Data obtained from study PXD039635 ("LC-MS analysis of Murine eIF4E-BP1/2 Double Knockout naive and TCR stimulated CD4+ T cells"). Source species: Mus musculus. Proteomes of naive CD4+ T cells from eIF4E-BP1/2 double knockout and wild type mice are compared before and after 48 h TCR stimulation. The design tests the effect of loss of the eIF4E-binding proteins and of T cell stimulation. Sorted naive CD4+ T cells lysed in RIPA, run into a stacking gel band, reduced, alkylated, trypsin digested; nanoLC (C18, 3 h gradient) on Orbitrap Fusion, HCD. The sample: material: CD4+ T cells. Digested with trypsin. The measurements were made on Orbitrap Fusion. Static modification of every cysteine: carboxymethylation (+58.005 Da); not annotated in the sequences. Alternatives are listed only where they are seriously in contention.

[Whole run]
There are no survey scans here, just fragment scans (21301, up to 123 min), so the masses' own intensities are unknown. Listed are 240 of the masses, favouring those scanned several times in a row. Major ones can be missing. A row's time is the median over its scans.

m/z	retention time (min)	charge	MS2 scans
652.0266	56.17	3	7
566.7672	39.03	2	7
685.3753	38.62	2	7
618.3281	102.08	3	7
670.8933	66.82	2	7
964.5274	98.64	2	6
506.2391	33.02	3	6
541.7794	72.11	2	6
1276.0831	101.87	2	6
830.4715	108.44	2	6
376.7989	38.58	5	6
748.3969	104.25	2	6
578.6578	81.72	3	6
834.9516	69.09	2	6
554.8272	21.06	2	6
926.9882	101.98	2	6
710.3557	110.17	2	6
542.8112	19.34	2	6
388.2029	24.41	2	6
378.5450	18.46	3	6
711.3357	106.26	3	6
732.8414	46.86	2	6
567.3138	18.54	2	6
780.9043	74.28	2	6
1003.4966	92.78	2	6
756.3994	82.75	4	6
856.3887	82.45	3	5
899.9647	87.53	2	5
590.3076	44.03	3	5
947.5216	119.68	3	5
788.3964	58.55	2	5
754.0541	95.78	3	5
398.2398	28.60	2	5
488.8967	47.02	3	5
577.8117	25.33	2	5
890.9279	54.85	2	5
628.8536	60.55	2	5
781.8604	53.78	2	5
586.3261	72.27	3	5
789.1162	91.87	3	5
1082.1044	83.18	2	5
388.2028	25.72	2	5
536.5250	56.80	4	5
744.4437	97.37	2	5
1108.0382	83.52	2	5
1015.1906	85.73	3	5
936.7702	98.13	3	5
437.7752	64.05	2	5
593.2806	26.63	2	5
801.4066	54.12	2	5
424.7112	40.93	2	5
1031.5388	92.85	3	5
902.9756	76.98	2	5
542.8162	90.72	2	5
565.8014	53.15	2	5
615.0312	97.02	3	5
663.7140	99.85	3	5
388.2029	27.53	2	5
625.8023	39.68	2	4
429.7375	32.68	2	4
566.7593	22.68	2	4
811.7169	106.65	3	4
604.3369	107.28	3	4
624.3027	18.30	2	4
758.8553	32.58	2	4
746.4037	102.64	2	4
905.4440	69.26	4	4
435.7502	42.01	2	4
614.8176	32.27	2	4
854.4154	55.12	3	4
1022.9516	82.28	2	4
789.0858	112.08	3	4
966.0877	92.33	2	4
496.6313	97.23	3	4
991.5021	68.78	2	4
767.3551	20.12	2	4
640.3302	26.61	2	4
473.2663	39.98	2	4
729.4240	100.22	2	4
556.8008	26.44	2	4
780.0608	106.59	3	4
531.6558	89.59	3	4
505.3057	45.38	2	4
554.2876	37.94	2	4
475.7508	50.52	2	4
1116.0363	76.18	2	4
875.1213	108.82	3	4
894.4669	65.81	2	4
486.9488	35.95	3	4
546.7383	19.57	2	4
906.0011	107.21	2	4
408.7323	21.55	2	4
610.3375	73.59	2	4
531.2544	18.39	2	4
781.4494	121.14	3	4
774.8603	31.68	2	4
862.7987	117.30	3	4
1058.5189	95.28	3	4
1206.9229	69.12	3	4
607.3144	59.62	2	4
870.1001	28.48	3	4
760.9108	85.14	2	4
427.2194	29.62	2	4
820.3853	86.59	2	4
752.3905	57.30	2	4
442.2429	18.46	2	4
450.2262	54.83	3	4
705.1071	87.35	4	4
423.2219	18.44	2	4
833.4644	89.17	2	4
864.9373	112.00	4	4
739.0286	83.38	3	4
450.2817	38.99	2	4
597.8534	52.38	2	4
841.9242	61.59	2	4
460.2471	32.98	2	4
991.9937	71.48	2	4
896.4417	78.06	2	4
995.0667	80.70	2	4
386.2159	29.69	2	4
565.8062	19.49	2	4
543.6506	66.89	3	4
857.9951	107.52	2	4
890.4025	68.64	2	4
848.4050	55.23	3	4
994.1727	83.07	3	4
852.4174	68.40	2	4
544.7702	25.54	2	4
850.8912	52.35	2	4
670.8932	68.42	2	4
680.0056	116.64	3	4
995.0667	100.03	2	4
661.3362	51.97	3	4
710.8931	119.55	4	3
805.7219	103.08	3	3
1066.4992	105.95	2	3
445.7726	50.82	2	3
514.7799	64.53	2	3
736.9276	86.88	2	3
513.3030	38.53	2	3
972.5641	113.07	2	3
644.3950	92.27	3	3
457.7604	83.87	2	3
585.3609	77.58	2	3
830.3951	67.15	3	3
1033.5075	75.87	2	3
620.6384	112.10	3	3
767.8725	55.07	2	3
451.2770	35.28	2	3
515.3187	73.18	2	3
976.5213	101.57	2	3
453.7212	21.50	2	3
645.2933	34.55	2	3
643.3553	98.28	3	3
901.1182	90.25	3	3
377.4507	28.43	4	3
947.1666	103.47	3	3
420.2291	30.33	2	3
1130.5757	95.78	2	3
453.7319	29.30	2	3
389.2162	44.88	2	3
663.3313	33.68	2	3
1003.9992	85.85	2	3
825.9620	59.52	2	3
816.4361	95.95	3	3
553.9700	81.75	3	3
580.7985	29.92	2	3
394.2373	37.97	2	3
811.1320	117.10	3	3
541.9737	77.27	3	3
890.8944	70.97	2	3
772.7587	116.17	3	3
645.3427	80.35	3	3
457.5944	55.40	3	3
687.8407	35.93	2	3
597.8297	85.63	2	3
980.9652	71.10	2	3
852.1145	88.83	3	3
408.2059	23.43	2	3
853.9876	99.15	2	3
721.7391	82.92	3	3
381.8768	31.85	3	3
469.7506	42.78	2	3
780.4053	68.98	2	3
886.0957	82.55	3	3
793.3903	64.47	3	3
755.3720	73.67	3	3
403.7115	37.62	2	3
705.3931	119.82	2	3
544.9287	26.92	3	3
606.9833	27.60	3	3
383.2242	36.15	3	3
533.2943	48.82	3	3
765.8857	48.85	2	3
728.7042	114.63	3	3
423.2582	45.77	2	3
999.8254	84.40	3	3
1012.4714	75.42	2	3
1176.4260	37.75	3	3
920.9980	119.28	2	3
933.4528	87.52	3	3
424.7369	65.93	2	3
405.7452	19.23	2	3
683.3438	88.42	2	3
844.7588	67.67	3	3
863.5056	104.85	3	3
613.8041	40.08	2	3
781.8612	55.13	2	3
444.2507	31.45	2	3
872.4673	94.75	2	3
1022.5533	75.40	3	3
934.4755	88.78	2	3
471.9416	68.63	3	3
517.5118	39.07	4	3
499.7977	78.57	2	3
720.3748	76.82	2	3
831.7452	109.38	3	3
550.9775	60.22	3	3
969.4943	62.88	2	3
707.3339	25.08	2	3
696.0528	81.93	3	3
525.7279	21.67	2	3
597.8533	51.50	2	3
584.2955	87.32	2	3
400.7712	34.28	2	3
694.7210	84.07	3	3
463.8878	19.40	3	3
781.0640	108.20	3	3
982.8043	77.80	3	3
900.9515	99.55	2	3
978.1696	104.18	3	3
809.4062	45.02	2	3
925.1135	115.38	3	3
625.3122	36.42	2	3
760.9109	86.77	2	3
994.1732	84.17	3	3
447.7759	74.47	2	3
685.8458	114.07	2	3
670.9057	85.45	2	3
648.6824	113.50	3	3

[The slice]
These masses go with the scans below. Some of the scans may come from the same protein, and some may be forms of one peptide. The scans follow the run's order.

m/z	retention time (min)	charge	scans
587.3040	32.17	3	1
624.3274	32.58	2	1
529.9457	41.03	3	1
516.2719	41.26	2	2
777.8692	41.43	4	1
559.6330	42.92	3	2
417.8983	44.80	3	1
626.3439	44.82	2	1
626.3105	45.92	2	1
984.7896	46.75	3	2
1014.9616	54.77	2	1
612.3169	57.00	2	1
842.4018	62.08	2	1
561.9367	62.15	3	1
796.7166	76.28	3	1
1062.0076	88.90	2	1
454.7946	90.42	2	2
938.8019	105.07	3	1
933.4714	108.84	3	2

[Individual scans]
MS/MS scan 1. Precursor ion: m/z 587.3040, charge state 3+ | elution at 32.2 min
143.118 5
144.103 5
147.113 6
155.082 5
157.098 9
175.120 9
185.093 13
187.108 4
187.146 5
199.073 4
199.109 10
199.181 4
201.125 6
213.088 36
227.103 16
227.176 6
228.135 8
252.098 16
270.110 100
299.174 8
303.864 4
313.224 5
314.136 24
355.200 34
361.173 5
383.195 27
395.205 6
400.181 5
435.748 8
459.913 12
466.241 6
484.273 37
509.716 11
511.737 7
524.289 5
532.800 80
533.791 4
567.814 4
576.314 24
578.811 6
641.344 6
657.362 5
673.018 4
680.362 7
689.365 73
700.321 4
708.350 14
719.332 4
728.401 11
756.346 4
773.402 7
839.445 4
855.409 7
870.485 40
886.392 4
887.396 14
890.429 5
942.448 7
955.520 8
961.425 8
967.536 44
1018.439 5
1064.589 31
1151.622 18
Proposed peptide: DPGLPESPPPGQRPSTK 99%
Source protein: Pro-interleukin-16 (Il16, O54824)
Explained peaks: 147.113 [y1] | 155.082 [int PG] | 185.093 [a2] | 199.109 [int PE-CO] | 213.088 [b2] | 227.103 [int PE] | 252.098 [b3-H2O] | 270.110 [b3] | 314.136 [int PES] | 355.200 [a4] | 383.195 [b4] | 435.748 [y8^2] | 484.273 [y9^2] | 524.289 [y10-NH3^2] | 532.800 [y10^2] | 576.314 [y11^2] | 680.362 [y13-H2O^2] | 689.365 [y13^2] | 870.485 [y8] | 890.429 [b9] | 967.536 [y9] | 1064.589 [y10] | 1151.622 [y11]

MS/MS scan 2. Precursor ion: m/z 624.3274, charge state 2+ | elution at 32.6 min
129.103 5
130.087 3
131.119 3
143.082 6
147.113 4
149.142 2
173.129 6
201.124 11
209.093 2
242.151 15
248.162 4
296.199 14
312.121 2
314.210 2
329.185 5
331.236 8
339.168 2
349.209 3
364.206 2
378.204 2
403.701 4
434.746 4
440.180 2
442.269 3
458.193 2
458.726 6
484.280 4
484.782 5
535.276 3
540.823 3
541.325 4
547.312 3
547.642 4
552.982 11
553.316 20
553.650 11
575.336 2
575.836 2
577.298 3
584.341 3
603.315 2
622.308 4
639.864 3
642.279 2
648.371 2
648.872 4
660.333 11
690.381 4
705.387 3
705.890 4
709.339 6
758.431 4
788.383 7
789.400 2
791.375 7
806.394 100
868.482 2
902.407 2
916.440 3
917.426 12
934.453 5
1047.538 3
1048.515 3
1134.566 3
Proposed peptide: LSLQPSSGETTK 99%
Source protein: Pro-interleukin-16 (Il16, O54824)
Explained peaks: 129.103 [y1-H2O] | 130.087 [y1-NH3] | 147.113 [y1] | 173.129 [a2] | 201.124 [b2] | 242.151 [int LQ] | 248.162 [y2] | 296.199 [b3-H2O] | 314.210 [b3] | 329.185 [int SLQ] | 349.209 [y3] | 403.701 [y8^2] | 442.269 [b4] | 458.193 [int PSSGE] | 458.726 [y9-H2O^2] | 535.276 [y5] | 622.308 [y6] | 709.339 [y7] | 788.383 [y8-H2O] | 806.394 [y8] | 916.440 [y9-H2O] | 917.426 [y9-NH3] | 934.453 [y9] | 1047.538 [y10] | 1134.566 [y11]

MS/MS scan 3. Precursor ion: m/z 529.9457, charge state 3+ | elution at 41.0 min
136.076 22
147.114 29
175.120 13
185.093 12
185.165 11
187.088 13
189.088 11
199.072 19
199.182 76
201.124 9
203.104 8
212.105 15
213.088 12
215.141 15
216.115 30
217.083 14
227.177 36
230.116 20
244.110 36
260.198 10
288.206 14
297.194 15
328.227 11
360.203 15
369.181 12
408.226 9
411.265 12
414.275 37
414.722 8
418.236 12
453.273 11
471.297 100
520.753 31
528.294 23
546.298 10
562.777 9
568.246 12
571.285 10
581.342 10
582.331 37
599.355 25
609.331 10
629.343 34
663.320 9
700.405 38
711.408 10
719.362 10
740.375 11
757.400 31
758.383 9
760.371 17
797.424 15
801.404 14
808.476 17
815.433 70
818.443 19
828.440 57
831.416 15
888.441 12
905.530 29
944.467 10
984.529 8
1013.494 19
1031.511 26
Proposed peptide: LLTTQSEDTQGPGLK 99%
Source protein: Pro-interleukin-16 (Il16, O54824)
Explained peaks: 147.114 [y1] | 185.093 [int TT-H2O] | 189.088 [int SE-CO] | 199.072 [int SE-H2O] | 199.182 [a2] | 203.104 [int TT] | 212.105 [int GPG] | 215.141 [int LT] | 217.083 [int SE] | 227.177 [b2] | 230.116 [int TQ] | 260.198 [y2] | 328.227 [b3] | 411.265 [b4-H2O] | 414.275 [y4] | 471.297 [y5] | 571.285 [y11-H2O^2] | 582.331 [y6-NH3] | 599.355 [y6] | 700.405 [y7] | 797.424 [y8-H2O] | 815.433 [y8] | 888.441 [b8] | 944.467 [y9] | 1013.494 [y10-H2O] | 1031.511 [y10]

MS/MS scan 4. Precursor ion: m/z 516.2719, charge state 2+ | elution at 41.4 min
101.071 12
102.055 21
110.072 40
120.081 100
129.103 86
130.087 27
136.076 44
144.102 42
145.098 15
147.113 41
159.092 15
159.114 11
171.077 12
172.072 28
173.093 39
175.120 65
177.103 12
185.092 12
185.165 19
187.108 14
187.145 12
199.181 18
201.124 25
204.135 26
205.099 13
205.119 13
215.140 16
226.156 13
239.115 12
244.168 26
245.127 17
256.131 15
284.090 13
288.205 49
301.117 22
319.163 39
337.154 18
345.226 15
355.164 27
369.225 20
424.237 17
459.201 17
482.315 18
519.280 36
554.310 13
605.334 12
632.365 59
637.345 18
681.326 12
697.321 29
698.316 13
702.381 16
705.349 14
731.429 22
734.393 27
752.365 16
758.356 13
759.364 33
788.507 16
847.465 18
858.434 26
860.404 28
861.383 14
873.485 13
Proposed peptide: GNEVLSIN[Deamidated]GK 95%
Source protein: Pro-interleukin-16 (Il16, O54824)
Explained peaks: 102.055 [E immonium] | 129.103 [y1-H2O] | 130.087 [y1-NH3] | 147.113 [y1] | 172.072 [b2] | 187.108 [y2-NH3] | 204.135 [y2] | 284.090 [b3-NH3] | 301.117 [b3] | 319.163 [y3] | 519.280 [y5] | 632.365 [y6] | 731.429 [y7]

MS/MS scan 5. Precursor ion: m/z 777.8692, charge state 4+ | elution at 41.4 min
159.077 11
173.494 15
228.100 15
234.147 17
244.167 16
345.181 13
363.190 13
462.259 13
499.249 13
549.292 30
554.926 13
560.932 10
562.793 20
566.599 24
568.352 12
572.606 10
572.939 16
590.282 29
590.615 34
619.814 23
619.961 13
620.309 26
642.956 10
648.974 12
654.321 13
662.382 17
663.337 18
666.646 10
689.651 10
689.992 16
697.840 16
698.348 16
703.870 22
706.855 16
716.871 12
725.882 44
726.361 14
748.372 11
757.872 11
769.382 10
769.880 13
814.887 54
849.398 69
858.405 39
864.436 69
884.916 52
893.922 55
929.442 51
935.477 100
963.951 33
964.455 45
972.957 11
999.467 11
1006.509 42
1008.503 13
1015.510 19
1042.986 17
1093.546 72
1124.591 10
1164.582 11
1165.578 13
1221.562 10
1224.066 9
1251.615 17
Proposed peptide: RTTVEATHDLNSSTDSAASASAASDISVESK 99%
Source protein: Pro-interleukin-16 (Il16, O54824)
Explained peaks: 159.077 [int SA] | 234.147 [y2] | 345.181 [y3-H2O] | 363.190 [y3] | 462.259 [y4] | 549.292 [y5] | 562.793 [b10^2] | 572.606 [b16^3] | 572.939 [b16^3 iso1] | 619.814 [b11^2] | 619.961 [b18^3] | 648.974 [b19^3] | 654.321 [b12-H2O^2] | 662.382 [y6] | 663.337 [b12^2] | 697.840 [b13-H2O^2] | 698.348 [b13-H2O^2 iso1] | 706.855 [b13^2] | 748.372 [b14-H2O^2] | 814.887 [b15^2] | 849.398 [b16-H2O^2] | 858.405 [b16^2] | 864.436 [y8] | 884.916 [b17-H2O^2] | 893.922 [b17^2] | 929.442 [b18^2] | 935.477 [y9] | 963.951 [b19-H2O^2] | 964.455 [b19-NH3^2] | 972.957 [b19^2] | 999.467 [b20-H2O^2] | 1006.509 [y10] | 1042.986 [b21-H2O^2] | 1093.546 [y11] | 1124.591 [b10] | 1164.582 [y12] | 1165.578 [y12 iso1] | 1224.066 [b25^2] | 1251.615 [y13]

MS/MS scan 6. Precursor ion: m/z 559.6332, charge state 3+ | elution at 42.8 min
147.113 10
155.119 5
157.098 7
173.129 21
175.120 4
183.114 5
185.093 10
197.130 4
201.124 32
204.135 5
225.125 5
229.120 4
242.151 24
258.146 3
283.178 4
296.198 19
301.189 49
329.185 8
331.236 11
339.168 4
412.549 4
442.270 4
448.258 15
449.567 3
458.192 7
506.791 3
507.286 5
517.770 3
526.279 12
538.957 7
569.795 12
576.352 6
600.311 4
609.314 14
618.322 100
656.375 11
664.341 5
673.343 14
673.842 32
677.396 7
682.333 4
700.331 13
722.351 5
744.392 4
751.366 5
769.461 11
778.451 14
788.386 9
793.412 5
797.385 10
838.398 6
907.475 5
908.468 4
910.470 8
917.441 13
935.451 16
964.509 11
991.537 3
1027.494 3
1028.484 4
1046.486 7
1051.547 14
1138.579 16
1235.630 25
Against scan 2, this peptide measures about 429.24 Da heavier. The peaks in common include scan 2's b2, b4 and y1. Moved by the same mass: that scan's y2 to 677.396 (y6 here), y3 to 778.451 (y7 here), y5 to 964.509 (y9 here), y6 to 1051.547 (y10 here), y7 to 1138.579 (y11 here).
Proposed peptide: LSLQPSSGETTKFPGK 99%
Source protein: Pro-interleukin-16 (Il16, O54824)
Explained peaks: 147.113 [y1] | 157.098 [int PS-CO] | 173.129 [a2] | 183.114 [b2-H2O] | 185.093 [int PS] | 201.124 [b2] | 204.135 [y2] | 242.151 [int LQ] | 283.178 [y3-H2O] | 296.198 [b3-H2O] | 301.189 [y3] | 329.185 [int SLQ] | 442.270 [b4] | 448.258 [y4] | 458.192 [int PSSGE] | 517.770 [y10-NH3^2] | 526.279 [y10^2] | 569.795 [y11^2] | 576.352 [y5] | 618.322 [y12^2] | 673.343 [y13-H2O^2] | 673.842 [y13-NH3^2] | 677.396 [y6] | 778.451 [y7] | 964.509 [y9] | 1051.547 [y10] | 1138.579 [y11] | 1235.630 [y12]

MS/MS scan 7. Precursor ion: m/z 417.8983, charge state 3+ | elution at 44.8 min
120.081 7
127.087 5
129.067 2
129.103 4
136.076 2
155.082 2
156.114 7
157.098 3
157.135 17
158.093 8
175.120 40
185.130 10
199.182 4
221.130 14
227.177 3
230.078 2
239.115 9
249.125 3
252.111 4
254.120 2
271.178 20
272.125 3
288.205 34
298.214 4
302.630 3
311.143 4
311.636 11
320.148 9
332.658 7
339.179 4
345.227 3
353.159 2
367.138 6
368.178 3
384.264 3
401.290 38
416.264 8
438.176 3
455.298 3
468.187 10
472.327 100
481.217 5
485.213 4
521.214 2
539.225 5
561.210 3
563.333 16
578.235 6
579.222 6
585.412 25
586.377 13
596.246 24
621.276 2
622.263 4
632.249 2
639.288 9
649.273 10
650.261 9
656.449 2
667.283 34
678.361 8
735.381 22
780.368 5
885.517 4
Proposed peptide: GATHNDALAILR 99%
Source protein: Pro-interleukin-16 (Il16, O54824)
Explained peaks: 129.067 [b2] | 157.135 [int AL-CO] | 158.093 [y1-NH3] | 175.120 [y1] | 185.130 [int AL] | 199.182 [int IL-CO] | 227.177 [int IL] | 230.078 [int ND] | 239.115 [int TH] | 252.111 [int HN] | 271.178 [y2-NH3] | 288.205 [y2] | 298.214 [int LAI] | 353.159 [int THN] | 367.138 [int HND] | 384.264 [y3-NH3] | 401.290 [y3] | 438.176 [int HNDA] | 455.298 [y4-NH3] | 468.187 [int THND] | 472.327 [y4] | 481.217 [b5] | 578.235 [b6-H2O] | 579.222 [b6-NH3] | 585.412 [y5] | 596.246 [b6] | 639.288 [a7] | 649.273 [b7-H2O] | 650.261 [b7-NH3] | 656.449 [y6] | 667.283 [b7] | 780.368 [b8] | 885.517 [y8]

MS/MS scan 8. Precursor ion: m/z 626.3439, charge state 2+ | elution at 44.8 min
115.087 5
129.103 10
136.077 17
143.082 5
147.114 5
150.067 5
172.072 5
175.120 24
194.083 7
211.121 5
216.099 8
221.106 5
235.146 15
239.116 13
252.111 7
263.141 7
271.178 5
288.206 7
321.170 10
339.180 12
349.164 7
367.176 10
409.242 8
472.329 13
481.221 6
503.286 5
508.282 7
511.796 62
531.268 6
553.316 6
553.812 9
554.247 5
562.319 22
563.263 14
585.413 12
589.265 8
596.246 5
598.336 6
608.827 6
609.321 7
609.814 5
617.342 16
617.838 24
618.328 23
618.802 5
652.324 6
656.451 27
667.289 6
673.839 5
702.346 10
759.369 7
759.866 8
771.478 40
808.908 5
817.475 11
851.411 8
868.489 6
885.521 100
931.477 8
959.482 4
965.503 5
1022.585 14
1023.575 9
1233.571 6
The same neutral mass as scan 7, in a different charge state and at about the same time. The peaks in common include scan 7's b6, b7, y1, y2, y4, y5, y6 and y8.
Proposed peptide: GATHNDALAILR 99%
Source protein: Pro-interleukin-16 (Il16, O54824)
Explained peaks: 175.120 [y1] | 211.121 [int TH-CO] | 221.106 [int TH-H2O] | 239.116 [int TH] | 252.111 [int HN] | 271.178 [y2-NH3] | 288.206 [y2] | 339.180 [a4] | 349.164 [b4-H2O] | 367.176 [b4] | 472.329 [y4] | 481.221 [b5] | 503.286 [y9-NH3^2] | 511.796 [y9^2] | 553.316 [y10-H2O^2] | 553.812 [y10-NH3^2] | 562.319 [y10^2] | 585.413 [y5] | 596.246 [b6] | 617.342 [precursor-H2O^2] | 617.838 [precursor-NH3^2] | 656.451 [y6] | 667.289 [b7] | 771.478 [y7] | 851.411 [b9] | 868.489 [y8-NH3] | 885.521 [y8] | 1022.585 [y9]

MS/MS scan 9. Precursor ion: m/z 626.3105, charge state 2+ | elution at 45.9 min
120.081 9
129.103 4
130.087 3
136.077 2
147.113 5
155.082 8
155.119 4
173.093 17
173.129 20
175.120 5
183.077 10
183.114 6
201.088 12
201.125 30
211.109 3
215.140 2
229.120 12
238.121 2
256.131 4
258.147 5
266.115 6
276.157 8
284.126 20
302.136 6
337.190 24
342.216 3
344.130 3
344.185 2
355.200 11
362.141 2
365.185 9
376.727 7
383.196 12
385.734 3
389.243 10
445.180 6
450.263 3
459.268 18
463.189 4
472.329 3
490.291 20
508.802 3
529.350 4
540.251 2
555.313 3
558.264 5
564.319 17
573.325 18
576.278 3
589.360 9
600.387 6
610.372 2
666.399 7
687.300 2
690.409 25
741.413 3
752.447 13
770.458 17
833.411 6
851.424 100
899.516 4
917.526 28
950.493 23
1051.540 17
Proposed peptide: EATVCTVTLEK 99%
Source protein: Pro-interleukin-16 (Il16, O54824)
Explained peaks: 129.103 [y1-H2O] | 130.087 [y1-NH3] | 147.113 [y1] | 173.093 [a2] | 173.129 [int TV-CO] | 183.077 [b2-H2O] | 183.114 [int TV-H2O] | 201.088 [b2] | 201.125 [int TV] | 215.140 [int TL] | 258.147 [y2-H2O] | 276.157 [y2] | 284.126 [b3-H2O] | 302.136 [b3] | 344.130 [int TVC-H2O] | 344.185 [int TLE] | 362.141 [int TVC] | 383.196 [b4-H2O] | 389.243 [y3] | 463.189 [int TVCT] | 490.291 [y4] | 589.360 [y5] | 690.409 [y6] | 833.411 [y7-H2O] | 851.424 [y7] | 950.493 [y8] | 1051.540 [y9]

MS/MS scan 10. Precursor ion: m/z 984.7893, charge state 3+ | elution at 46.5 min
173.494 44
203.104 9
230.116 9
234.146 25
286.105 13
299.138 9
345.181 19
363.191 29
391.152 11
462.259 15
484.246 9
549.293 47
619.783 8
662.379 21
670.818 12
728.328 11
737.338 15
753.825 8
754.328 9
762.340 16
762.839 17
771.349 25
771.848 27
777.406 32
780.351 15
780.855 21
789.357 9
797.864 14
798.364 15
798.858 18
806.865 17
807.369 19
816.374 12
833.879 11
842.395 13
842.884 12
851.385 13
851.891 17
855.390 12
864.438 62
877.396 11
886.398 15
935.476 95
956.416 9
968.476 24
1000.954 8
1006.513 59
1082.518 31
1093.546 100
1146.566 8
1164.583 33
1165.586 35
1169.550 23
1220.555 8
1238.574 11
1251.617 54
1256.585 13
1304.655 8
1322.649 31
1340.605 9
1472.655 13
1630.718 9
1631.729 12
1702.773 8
Relative to scan 5, this peptide measures about 156.10 Da lighter. Shared peaks include scan 5's y5, y6, y8, y9, y10, y11, y12 and y13. Shifted by that mass, divided by the ion's charge: that scan's b10 to 968.476 (b9 here), b16^2 to 780.351 (b15^2 here), b18^2 to 851.385 (b17^2 here).
Proposed peptide: TTVEATHDLNSSTDSAASASAASDISVESK 99%
Source protein: Pro-interleukin-16 (Il16, O54824)
Explained peaks: 203.104 [b2] | 230.116 [int SAA] | 234.146 [y2] | 345.181 [y3-H2O] | 363.191 [y3] | 391.152 [int SSTD] | 462.259 [y4] | 484.246 [b5-H2O] | 549.293 [y5] | 662.379 [y6] | 728.328 [b14-NH3^2] | 771.349 [b15-H2O^2] | 771.848 [b15-H2O^2 iso1] | 777.406 [y7] | 780.351 [b15^2] | 780.855 [b15^2 iso1] | 806.865 [b16-H2O^2] | 807.369 [b16-H2O^2 iso1] | 851.385 [b17^2] | 851.891 [b17^2 iso1] | 855.390 [b8] | 864.438 [y8] | 886.398 [b18-NH3^2] | 935.476 [y9] | 968.476 [b9] | 1000.954 [b21-NH3^2] | 1006.513 [y10] | 1082.518 [b10] | 1093.546 [y11] | 1146.566 [y12-H2O] | 1164.583 [y12] | 1165.586 [y12 iso1] | 1169.550 [b11] | 1238.574 [b12-H2O] | 1251.617 [y13] | 1256.585 [b12] | 1322.649 [y14] | 1340.605 [b13-NH3] | 1472.655 [b14] | 1630.718 [b16] | 1631.729 [b16 iso1]

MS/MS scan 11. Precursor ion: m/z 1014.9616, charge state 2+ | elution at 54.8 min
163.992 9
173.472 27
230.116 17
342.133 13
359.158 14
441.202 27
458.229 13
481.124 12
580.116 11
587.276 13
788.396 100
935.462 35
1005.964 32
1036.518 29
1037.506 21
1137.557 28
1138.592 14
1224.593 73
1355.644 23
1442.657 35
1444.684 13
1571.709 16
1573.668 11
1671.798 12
Proposed peptide: QTEVESMSTTFPNSSEVR 99%
Source protein: Pro-interleukin-16 (Il16, O54824)
Explained peaks: 230.116 [b2] | 342.133 [b3-NH3] | 359.158 [b3] | 441.202 [b4-NH3] | 458.229 [b4] | 587.276 [b5] | 788.396 [y7] | 935.462 [y8] | 1005.964 [precursor-H2O^2] | 1036.518 [y9] | 1137.557 [y10] | 1224.593 [y11] | 1355.644 [y12] | 1442.657 [y13] | 1571.709 [y14]

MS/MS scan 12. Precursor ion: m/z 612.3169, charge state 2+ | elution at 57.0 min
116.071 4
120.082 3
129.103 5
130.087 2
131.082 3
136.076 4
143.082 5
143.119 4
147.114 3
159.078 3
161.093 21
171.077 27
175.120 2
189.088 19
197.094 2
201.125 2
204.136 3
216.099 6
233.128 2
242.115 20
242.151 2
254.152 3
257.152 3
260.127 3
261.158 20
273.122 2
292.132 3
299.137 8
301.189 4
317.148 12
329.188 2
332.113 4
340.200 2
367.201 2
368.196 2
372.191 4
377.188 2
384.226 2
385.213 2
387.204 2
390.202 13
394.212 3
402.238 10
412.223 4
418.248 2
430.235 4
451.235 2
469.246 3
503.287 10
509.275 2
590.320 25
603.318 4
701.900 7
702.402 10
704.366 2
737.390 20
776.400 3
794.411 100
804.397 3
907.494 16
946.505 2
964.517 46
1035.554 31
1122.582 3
Proposed peptide: TSAGLGFSLEGGK 99%
Source protein: Pro-interleukin-16 (Il16, O54824)
Explained peaks: 120.082 [F immonium] | 129.103 [y1-H2O] | 130.087 [y1-NH3] | 131.082 [int SA-CO] | 147.114 [y1] | 159.078 [int SA] | 161.093 [a2] | 171.077 [b2-H2O] | 189.088 [b2] | 201.125 [int SL] | 204.136 [y2] | 216.099 [int SAG] | 242.115 [b3-H2O] | 242.151 [int AGL] | 260.127 [b3] | 261.158 [y3] | 292.132 [int GFS] | 299.137 [b4-H2O] | 317.148 [b4] | 372.191 [y4-H2O] | 390.202 [y4] | 402.238 [a5] | 412.223 [b5-H2O] | 430.235 [b5] | 469.246 [b6-H2O] | 503.287 [y5] | 509.275 [y11-H2O^2] | 590.320 [y6] | 603.318 [precursor-H2O^2] | 737.390 [y7] | 776.400 [y8-H2O] | 794.411 [y8] | 907.494 [y9] | 946.505 [y10-H2O] | 964.517 [y10] | 1035.554 [y11] | 1122.582 [y12]

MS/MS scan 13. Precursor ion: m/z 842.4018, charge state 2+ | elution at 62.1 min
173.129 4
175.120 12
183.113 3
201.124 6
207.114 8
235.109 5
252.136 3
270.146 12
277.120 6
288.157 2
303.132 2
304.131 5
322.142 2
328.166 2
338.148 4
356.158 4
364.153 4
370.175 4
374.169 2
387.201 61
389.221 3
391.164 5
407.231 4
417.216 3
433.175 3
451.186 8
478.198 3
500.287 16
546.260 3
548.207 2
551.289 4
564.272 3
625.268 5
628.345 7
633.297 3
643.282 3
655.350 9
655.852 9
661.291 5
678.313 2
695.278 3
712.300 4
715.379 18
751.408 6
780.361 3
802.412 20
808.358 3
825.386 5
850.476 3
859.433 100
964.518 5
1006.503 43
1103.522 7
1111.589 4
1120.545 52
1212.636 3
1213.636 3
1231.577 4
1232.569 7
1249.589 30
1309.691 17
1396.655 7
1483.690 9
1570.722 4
Proposed peptide: ISSFENFGSSQLPDR 99%
Source protein: Pro-interleukin-16 (Il16, O54824)
Explained peaks: 173.129 [a2] | 175.120 [y1] | 183.113 [b2-H2O] | 201.124 [b2] | 207.114 [int SF-CO] | 235.109 [int SF] | 270.146 [b3-H2O] | 277.120 [int FE] | 288.157 [b3] | 304.131 [int SSF-H2O] | 322.142 [int SSF] | 364.153 [int SFE] | 370.175 [y3-NH3] | 387.201 [y3] | 391.164 [int FEN] | 417.216 [b4-H2O] | 451.186 [int SSFE] | 478.198 [int SFEN] | 500.287 [y4] | 546.260 [b5-H2O] | 564.272 [b5] | 628.345 [y5] | 661.291 [b6-NH3] | 678.313 [b6] | 715.379 [y6] | 802.412 [y7] | 808.358 [b7-NH3] | 825.386 [b7] | 859.433 [y8] | 1006.503 [y9] | 1103.522 [y10-NH3] | 1120.545 [y10] | 1231.577 [y11-H2O] | 1232.569 [y11-NH3] | 1249.589 [y11] | 1396.655 [y12] | 1483.690 [y13] | 1570.722 [y14]
Likely co-fragmented peptide: STGGAPTFNVTVTMTAK, 2+, precursor 841.92. Ions: 303.132 [b4] | 374.169 [b5] | 551.289 [y5] | 751.408 [y7] | 850.476 [y8] | 964.518 [y9] | 1111.589 [y10] | 1212.636 [y11] | 1309.691 [y12]

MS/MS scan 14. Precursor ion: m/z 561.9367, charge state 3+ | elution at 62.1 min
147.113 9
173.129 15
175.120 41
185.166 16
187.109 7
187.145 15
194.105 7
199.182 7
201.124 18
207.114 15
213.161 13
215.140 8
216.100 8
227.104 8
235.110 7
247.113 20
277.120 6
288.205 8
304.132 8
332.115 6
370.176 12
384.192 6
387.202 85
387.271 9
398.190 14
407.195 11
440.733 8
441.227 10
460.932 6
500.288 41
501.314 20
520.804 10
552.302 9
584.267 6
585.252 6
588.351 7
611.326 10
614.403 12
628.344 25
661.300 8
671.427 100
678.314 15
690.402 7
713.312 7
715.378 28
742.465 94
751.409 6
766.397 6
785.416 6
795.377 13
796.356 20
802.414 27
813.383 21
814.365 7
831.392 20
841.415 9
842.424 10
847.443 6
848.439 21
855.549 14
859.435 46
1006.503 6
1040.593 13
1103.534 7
The same neutral mass as scan 13, in a different charge state and at about the same time. Shared peaks include scan 13's y1, y3, y4, y5, y6, y7, y8 and y9.
Proposed peptide: ISSFENFGSSQLPDR 99%
Source protein: Pro-interleukin-16 (Il16, O54824)
Explained peaks: 173.129 [a2] | 175.120 [y1] | 194.105 [y3^2] | 201.124 [b2] | 370.176 [y3-NH3] | 387.202 [y3] | 500.288 [y4] | 611.326 [y5-NH3] | 628.344 [y5] | 678.314 [b6] | 715.378 [y6] | 802.414 [y7] | 841.415 [y8-H2O] | 842.424 [y8-H2O iso1] | 859.435 [y8] | 1006.503 [y9] | 1103.534 [y10-NH3]

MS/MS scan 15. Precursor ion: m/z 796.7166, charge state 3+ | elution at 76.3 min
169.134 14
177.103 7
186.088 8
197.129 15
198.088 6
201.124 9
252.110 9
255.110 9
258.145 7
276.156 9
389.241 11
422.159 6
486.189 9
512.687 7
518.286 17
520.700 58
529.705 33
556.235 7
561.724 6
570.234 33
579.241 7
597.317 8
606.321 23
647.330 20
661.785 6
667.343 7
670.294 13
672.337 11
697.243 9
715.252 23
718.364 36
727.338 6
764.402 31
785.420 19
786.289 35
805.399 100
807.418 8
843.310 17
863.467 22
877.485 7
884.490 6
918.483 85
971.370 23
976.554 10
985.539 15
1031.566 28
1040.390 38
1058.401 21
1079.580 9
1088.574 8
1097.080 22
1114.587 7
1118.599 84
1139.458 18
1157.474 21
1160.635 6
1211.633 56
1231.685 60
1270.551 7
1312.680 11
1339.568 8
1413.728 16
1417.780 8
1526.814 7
Proposed peptide: NHCSSQAGQSVISLLSAEELEK 99%
Source protein: Pro-interleukin-16 (Il16, O54824)
Explained peaks: 186.088 [int GQ] | 201.124 [int IS] | 252.110 [b2] | 258.145 [y2-H2O] | 276.156 [y2] | 389.241 [y3] | 422.159 [b8^2] | 486.189 [b9^2] | 518.286 [y4] | 520.700 [b10-H2O^2] | 529.705 [b10^2] | 570.234 [b11-H2O^2] | 579.241 [b11^2] | 647.330 [y5] | 670.294 [b13-H2O^2] | 697.243 [b6-H2O] | 715.252 [b6] | 718.364 [y6] | 786.289 [b7] | 805.399 [y7] | 843.310 [b8] | 918.483 [y8] | 971.370 [b9] | 1031.566 [y9] | 1040.390 [b10-H2O] | 1058.401 [b10] | 1118.599 [y10] | 1139.458 [b11-H2O] | 1157.474 [b11] | 1231.685 [y11] | 1270.551 [b12] | 1339.568 [b13-H2O] | 1417.780 [y13]
Likely co-fragmented peptide: VPPGGLENVLTTPETVLTGHTEK, 3+, precursor 797.09. Ions: 197.129 [b2] | 672.337 [y6] | 764.402 [b8] | 785.420 [y7] | 863.467 [b9] | 884.490 [y8] | 976.554 [b10] | 985.539 [y9] | 1114.587 [y10] | 1211.633 [y11] | 1312.680 [y12] | 1413.728 [y13] | 1526.814 [y14]

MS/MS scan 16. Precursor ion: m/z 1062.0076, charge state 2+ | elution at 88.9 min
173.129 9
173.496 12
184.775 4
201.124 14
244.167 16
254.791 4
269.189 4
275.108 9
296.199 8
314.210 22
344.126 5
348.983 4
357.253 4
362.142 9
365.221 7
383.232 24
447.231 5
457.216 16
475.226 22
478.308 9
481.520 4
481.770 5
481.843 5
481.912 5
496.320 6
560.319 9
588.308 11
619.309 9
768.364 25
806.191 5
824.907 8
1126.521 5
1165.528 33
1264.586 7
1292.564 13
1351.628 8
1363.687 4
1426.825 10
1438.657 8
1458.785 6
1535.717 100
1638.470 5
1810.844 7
Proposed peptide: SLLCLPSSVSCGQITCIPK 99%
Source protein: Pro-interleukin-16 (Il16, O54824)
Explained peaks: 173.129 [a2] | 201.124 [b2] | 244.167 [y2] | 275.108 [int LC] | 296.199 [b3-H2O] | 314.210 [b3] | 357.253 [y3] | 447.231 [a4] | 457.216 [b4-H2O] | 475.226 [b4] | 588.308 [b5] | 619.309 [y5] | 768.364 [y14^2] | 824.907 [y15^2] | 1165.528 [y10] | 1264.586 [y11] | 1351.628 [y12] | 1438.657 [y13] | 1535.717 [y14]

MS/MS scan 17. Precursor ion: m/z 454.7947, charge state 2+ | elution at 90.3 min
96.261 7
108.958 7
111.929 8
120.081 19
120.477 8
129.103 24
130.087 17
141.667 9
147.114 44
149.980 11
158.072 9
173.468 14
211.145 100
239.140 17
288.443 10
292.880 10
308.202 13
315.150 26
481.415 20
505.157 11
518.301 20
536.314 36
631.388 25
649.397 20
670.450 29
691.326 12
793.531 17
Proposed peptide: no reliable match

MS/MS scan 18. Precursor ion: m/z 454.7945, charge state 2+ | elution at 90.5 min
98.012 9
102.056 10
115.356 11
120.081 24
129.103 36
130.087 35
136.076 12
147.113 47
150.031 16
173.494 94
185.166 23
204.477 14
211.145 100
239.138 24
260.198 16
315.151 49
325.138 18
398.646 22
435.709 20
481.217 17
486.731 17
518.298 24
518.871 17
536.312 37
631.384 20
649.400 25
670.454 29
Proposed peptide: no peptide assigned

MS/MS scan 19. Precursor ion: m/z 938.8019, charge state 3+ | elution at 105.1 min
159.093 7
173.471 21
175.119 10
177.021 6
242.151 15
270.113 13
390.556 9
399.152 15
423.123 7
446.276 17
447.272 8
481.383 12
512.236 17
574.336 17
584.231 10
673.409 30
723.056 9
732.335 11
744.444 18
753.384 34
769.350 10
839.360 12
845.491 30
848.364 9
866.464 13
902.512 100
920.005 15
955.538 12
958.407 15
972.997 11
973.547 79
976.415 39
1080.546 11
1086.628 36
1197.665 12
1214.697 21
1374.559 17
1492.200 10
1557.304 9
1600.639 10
Proposed peptide: GTEQGEM[Oxidation]VQPGDEILQLAGTAVQGLTR 90%
Source protein: Pro-interleukin-16 (Il16, O54824)
Explained peaks: 175.119 [y1] | 242.151 [int LQ] | 270.113 [b3-H2O] | 399.152 [b4-NH3] | 446.276 [y4] | 512.236 [int PGDEI] | 574.336 [y5] | 584.231 [b6-H2O] | 673.409 [y6] | 744.444 [y7] | 845.491 [y8] | 848.364 [b8] | 902.512 [y9] | 920.005 [y18^2] | 955.538 [y10-H2O] | 958.407 [b9-H2O] | 973.547 [y10] | 976.415 [b9] | 1086.628 [y11] | 1197.665 [y12-NH3] | 1214.697 [y12] | 1374.559 [b13]

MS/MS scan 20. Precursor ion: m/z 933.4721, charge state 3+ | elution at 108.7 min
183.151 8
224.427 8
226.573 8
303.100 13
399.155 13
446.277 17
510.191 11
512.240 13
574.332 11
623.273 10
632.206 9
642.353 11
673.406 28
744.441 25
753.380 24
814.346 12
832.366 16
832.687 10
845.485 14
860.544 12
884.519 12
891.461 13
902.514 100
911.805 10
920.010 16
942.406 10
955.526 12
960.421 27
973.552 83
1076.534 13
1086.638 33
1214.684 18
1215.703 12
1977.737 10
Relative to scan 19, this peptide measures about 15.99 Da lighter. Shared peaks include scan 19's y6, y7, y8, y9, y10, y11, y12 and y18^2. Shifted by that mass: that scan's b8 to 832.366, b9 to 960.421.
Proposed peptide: GTEQGEMVQPGDEILQLAGTAVQGLTR 90%
Source protein: Pro-interleukin-16 (Il16, O54824)
Explained peaks: 399.155 [b4-NH3] | 446.277 [y4] | 512.240 [int PGDEI] | 574.332 [y5] | 673.406 [y6] | 744.441 [y7] | 814.346 [b8-H2O] | 832.366 [b8] | 845.485 [y8] | 902.514 [y9] | 920.010 [y18^2] | 942.406 [b9-H2O] | 960.421 [b9] | 973.552 [y10] | 1086.638 [y11] | 1214.684 [y12]

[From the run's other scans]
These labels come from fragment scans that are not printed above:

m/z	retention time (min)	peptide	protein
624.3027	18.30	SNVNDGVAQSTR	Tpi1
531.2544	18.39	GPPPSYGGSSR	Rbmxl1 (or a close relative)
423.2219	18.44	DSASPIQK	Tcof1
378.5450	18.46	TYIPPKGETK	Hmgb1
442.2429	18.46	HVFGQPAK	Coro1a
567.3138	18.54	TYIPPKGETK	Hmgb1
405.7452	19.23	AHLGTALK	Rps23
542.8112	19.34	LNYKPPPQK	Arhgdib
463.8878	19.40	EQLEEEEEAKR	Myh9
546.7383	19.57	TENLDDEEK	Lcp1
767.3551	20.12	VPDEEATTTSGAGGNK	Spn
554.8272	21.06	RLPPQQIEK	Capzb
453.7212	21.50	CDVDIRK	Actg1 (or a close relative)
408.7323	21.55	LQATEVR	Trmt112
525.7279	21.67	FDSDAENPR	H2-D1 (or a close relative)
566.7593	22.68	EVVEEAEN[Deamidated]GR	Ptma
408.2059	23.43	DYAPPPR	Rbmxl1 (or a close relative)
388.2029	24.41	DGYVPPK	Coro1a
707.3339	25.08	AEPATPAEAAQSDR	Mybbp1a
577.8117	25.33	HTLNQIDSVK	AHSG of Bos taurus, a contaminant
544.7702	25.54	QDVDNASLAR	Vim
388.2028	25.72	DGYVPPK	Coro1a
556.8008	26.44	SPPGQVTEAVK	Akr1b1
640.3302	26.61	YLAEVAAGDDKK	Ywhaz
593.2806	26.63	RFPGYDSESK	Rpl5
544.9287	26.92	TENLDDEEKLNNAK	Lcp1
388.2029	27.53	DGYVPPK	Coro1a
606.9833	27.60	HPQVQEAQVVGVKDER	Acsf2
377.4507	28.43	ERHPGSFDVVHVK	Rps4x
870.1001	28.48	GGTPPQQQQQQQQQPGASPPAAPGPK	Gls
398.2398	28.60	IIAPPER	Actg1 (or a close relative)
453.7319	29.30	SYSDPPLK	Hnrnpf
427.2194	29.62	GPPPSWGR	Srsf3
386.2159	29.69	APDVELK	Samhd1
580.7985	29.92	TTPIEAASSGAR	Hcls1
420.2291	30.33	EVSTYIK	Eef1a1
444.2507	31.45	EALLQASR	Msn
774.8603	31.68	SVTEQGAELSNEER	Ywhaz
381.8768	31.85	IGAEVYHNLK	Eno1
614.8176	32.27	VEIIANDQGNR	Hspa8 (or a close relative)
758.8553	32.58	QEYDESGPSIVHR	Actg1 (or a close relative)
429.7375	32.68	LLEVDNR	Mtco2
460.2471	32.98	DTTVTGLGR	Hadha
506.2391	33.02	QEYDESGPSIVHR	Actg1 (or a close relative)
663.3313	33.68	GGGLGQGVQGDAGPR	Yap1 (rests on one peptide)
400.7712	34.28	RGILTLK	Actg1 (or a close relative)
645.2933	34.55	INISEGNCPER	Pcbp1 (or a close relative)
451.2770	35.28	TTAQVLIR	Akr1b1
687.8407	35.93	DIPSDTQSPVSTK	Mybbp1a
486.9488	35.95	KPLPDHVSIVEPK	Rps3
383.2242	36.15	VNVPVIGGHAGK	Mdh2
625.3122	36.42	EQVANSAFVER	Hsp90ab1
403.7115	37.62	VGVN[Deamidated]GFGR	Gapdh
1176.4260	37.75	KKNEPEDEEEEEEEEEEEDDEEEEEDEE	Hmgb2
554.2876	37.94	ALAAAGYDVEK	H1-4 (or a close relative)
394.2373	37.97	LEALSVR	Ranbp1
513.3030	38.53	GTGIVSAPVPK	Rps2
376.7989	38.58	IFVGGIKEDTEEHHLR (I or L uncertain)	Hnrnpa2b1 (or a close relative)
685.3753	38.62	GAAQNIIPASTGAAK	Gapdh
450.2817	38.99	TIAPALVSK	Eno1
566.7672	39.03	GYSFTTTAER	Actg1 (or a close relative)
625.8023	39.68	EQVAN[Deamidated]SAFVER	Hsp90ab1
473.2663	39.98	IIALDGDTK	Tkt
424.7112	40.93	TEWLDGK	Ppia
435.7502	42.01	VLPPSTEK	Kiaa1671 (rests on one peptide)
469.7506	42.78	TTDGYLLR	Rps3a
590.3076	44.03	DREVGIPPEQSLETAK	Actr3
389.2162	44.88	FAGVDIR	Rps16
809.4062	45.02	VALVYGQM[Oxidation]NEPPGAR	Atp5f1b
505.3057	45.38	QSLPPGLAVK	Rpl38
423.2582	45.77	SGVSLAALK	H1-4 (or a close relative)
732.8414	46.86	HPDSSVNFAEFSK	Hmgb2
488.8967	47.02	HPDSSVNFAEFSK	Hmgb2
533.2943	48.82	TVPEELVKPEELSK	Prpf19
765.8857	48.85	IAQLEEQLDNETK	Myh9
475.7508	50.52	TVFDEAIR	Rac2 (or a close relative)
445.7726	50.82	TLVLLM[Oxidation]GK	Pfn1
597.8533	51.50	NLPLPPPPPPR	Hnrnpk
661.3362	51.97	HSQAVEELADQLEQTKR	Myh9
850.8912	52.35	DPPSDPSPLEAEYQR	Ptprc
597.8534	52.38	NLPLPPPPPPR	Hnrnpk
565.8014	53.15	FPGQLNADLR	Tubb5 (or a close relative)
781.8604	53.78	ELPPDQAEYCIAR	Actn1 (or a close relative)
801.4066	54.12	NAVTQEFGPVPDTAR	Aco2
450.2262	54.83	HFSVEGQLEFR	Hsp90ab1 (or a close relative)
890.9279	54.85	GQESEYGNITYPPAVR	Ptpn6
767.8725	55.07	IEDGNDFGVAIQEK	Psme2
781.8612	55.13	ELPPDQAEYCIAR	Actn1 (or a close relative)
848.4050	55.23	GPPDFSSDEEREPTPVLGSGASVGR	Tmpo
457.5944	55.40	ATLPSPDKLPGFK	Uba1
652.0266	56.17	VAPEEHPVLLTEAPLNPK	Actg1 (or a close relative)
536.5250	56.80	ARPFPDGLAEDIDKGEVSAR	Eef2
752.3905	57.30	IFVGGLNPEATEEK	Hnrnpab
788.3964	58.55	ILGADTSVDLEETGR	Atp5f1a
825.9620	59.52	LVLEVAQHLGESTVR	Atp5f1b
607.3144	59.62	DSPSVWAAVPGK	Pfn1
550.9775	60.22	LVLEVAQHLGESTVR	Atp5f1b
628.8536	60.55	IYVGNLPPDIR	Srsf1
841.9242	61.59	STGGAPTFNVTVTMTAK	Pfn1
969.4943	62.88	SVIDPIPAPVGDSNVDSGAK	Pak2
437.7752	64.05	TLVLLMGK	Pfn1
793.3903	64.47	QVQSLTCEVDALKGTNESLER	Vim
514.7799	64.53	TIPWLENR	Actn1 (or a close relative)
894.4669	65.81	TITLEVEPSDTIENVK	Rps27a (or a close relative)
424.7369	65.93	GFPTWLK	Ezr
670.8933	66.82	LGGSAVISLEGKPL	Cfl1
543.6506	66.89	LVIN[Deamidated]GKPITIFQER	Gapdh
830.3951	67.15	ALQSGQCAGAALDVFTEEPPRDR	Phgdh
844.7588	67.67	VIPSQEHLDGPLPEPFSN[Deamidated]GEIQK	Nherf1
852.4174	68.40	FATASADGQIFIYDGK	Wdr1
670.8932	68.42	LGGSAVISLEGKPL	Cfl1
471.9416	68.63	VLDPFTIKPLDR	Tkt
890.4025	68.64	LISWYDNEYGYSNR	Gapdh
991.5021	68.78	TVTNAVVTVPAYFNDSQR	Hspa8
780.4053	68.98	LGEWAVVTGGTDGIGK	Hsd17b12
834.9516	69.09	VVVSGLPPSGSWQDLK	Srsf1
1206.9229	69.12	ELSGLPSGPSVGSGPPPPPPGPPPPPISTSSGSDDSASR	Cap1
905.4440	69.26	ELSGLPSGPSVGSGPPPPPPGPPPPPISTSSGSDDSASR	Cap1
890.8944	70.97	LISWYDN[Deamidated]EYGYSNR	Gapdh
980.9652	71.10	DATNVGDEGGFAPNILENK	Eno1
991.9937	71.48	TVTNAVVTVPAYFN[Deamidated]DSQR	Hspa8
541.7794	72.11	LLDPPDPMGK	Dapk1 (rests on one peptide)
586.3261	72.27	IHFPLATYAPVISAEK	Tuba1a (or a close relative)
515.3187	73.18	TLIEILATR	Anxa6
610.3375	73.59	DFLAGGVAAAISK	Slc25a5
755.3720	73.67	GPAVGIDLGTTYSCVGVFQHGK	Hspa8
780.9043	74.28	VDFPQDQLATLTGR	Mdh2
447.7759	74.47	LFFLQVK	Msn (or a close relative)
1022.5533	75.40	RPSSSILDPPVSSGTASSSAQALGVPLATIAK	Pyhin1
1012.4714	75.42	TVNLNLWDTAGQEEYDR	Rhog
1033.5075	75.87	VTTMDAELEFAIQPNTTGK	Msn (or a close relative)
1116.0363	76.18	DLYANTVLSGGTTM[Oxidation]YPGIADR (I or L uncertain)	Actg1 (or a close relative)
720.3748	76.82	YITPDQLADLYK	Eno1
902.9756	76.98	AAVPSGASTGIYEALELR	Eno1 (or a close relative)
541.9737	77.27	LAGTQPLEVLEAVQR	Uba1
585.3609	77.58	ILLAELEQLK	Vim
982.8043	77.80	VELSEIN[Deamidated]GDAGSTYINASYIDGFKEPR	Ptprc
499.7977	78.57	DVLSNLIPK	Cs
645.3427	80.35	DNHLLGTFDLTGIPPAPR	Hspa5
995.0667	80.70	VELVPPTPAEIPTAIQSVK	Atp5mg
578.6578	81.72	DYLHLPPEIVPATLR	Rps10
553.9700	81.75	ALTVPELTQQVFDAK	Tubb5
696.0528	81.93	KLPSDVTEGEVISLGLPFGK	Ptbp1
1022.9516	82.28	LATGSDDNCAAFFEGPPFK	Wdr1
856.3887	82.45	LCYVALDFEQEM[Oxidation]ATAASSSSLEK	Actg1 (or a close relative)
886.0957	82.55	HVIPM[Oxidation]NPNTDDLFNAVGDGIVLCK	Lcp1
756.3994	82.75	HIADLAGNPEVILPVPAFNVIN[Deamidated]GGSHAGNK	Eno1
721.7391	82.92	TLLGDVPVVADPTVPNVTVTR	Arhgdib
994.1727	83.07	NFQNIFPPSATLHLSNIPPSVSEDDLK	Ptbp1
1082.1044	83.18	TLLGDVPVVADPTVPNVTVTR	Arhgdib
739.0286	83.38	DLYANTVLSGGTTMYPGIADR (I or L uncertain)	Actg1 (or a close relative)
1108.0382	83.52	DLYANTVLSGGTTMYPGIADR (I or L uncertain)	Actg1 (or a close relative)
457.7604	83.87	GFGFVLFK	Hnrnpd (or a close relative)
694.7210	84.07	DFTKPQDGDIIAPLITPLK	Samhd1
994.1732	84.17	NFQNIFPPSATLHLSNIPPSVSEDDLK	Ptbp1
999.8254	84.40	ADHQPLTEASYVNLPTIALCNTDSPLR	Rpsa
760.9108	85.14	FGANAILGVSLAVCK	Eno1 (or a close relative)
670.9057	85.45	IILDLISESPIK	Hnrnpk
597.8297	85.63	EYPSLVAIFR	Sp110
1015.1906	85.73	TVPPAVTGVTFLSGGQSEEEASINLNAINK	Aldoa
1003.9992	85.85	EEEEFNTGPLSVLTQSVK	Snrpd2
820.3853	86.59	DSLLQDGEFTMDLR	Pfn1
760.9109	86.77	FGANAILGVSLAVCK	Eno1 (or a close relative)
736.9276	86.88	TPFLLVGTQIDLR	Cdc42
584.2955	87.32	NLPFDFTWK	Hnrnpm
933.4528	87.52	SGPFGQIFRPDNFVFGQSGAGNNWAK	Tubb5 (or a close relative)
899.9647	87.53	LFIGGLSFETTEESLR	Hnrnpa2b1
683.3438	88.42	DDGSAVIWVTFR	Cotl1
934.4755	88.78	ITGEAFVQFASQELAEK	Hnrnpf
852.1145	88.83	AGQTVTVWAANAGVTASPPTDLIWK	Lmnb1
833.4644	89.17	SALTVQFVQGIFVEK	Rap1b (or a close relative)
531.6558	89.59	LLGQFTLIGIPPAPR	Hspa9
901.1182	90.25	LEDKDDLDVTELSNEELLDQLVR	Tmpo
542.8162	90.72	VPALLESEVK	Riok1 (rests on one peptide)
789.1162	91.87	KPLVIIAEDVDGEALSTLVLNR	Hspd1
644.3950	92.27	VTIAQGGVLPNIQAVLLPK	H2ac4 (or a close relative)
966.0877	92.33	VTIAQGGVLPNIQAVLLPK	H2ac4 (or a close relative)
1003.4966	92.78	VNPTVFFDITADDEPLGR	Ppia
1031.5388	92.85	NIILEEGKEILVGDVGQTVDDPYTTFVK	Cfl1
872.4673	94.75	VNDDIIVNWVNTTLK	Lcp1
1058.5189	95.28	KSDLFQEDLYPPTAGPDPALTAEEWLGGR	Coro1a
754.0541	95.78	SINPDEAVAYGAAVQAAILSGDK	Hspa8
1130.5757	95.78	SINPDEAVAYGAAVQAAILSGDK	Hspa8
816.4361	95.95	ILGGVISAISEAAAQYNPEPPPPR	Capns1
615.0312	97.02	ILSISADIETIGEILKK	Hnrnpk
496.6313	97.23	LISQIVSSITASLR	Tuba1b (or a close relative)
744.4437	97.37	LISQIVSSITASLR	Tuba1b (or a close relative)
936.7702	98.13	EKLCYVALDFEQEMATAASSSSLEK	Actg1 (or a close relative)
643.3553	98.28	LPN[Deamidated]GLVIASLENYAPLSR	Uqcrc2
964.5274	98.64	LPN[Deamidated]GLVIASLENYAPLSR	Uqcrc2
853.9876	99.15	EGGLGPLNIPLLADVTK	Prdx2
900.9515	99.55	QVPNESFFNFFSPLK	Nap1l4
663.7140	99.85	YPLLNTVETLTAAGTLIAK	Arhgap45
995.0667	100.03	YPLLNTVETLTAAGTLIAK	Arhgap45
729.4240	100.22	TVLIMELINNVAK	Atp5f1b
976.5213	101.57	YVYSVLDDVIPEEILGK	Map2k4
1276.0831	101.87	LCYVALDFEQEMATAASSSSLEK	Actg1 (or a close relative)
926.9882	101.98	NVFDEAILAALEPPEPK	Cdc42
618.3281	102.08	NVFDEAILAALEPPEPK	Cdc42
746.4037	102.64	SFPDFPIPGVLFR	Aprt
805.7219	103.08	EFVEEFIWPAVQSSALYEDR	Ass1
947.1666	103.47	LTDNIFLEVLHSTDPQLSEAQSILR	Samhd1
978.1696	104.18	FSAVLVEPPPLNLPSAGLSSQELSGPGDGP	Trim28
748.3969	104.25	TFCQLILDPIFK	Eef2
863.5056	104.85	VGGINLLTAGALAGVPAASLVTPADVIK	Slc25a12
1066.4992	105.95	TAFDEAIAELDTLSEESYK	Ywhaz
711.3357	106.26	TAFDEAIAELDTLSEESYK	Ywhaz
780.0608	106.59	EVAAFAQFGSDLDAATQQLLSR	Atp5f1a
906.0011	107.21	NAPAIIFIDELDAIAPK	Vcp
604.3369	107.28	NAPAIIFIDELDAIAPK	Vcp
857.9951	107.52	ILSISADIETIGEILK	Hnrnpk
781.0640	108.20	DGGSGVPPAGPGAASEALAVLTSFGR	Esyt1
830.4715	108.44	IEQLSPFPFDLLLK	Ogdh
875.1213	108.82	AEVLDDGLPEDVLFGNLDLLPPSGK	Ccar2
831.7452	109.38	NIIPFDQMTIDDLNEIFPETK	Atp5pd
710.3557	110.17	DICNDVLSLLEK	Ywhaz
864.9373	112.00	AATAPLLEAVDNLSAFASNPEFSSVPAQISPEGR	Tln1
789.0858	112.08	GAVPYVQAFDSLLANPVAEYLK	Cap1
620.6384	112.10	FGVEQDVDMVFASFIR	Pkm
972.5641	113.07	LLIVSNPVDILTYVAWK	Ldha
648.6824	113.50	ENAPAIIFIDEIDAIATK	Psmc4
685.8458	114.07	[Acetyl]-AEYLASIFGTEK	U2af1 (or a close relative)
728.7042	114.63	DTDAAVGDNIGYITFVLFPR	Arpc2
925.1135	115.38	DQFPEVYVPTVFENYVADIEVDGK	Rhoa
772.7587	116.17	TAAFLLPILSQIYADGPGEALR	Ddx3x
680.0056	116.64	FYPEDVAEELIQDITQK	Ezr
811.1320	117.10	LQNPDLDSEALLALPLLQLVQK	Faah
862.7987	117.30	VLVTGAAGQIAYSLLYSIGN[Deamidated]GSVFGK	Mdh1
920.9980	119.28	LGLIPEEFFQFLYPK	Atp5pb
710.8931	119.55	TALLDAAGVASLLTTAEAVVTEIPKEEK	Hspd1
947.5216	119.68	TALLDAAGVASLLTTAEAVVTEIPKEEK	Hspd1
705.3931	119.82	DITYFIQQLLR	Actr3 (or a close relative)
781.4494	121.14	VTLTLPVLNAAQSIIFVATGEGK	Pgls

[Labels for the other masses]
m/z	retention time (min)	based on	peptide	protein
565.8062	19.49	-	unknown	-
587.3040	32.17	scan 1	DPGLPESPPPGQRPSTK	Il16
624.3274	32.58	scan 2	LSLQPSSGETTK	Il16
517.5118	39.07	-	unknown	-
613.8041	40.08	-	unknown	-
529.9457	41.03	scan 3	LLTTQSEDTQGPGLK	Il16
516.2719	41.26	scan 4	GNEVLSIN[Deamidated]GK	Il16
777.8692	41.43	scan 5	RTTVEATHDLNSSTDSAASASAASDISVESK	Il16
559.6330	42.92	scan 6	LSLQPSSGETTKFPGK	Il16
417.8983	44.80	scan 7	GATHNDALAILR	Il16
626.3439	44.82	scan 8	GATHNDALAILR	Il16
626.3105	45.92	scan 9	EATVCTVTLEK	Il16
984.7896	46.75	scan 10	TTVEATHDLNSSTDSAASASAASDISVESK	Il16
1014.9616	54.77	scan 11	QTEVESMSTTFPNSSEVR	Il16
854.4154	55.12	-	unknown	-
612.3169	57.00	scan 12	TSAGLGFSLEGGK	Il16
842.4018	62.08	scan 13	ISSFENFGSSQLPDR	Il16
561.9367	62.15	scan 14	ISSFENFGSSQLPDR	Il16
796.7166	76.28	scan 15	NHCSSQAGQSVISLLSAEELEK	Il16
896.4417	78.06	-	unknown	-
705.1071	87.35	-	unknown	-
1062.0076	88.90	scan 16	SLLCLPSSVSCGQITCIPK	Il16
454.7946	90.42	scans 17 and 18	unknown	-
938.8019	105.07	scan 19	GTEQGEM[Oxidation]VQPGDEILQLAGTAVQGLTR	Il16
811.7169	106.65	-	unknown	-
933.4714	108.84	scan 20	GTEQGEMVQPGDEILQLAGTAVQGLTR	Il16

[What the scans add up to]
- Scans 1, 2, 3, 4, 5, 6, 7, 8, 9, 10, 11, 12, 13, 14, 15, 16, 19 and 20: 15 peptides of Pro-interleukin-16 (Il16, O54824). These scans cover residues 837-851, 856-871, 893-927, 937-951, 994-1012, 1064-1085, 1152-1161, 1165-1176, 1190-1244 and 1261-1287 of its 1322 residues.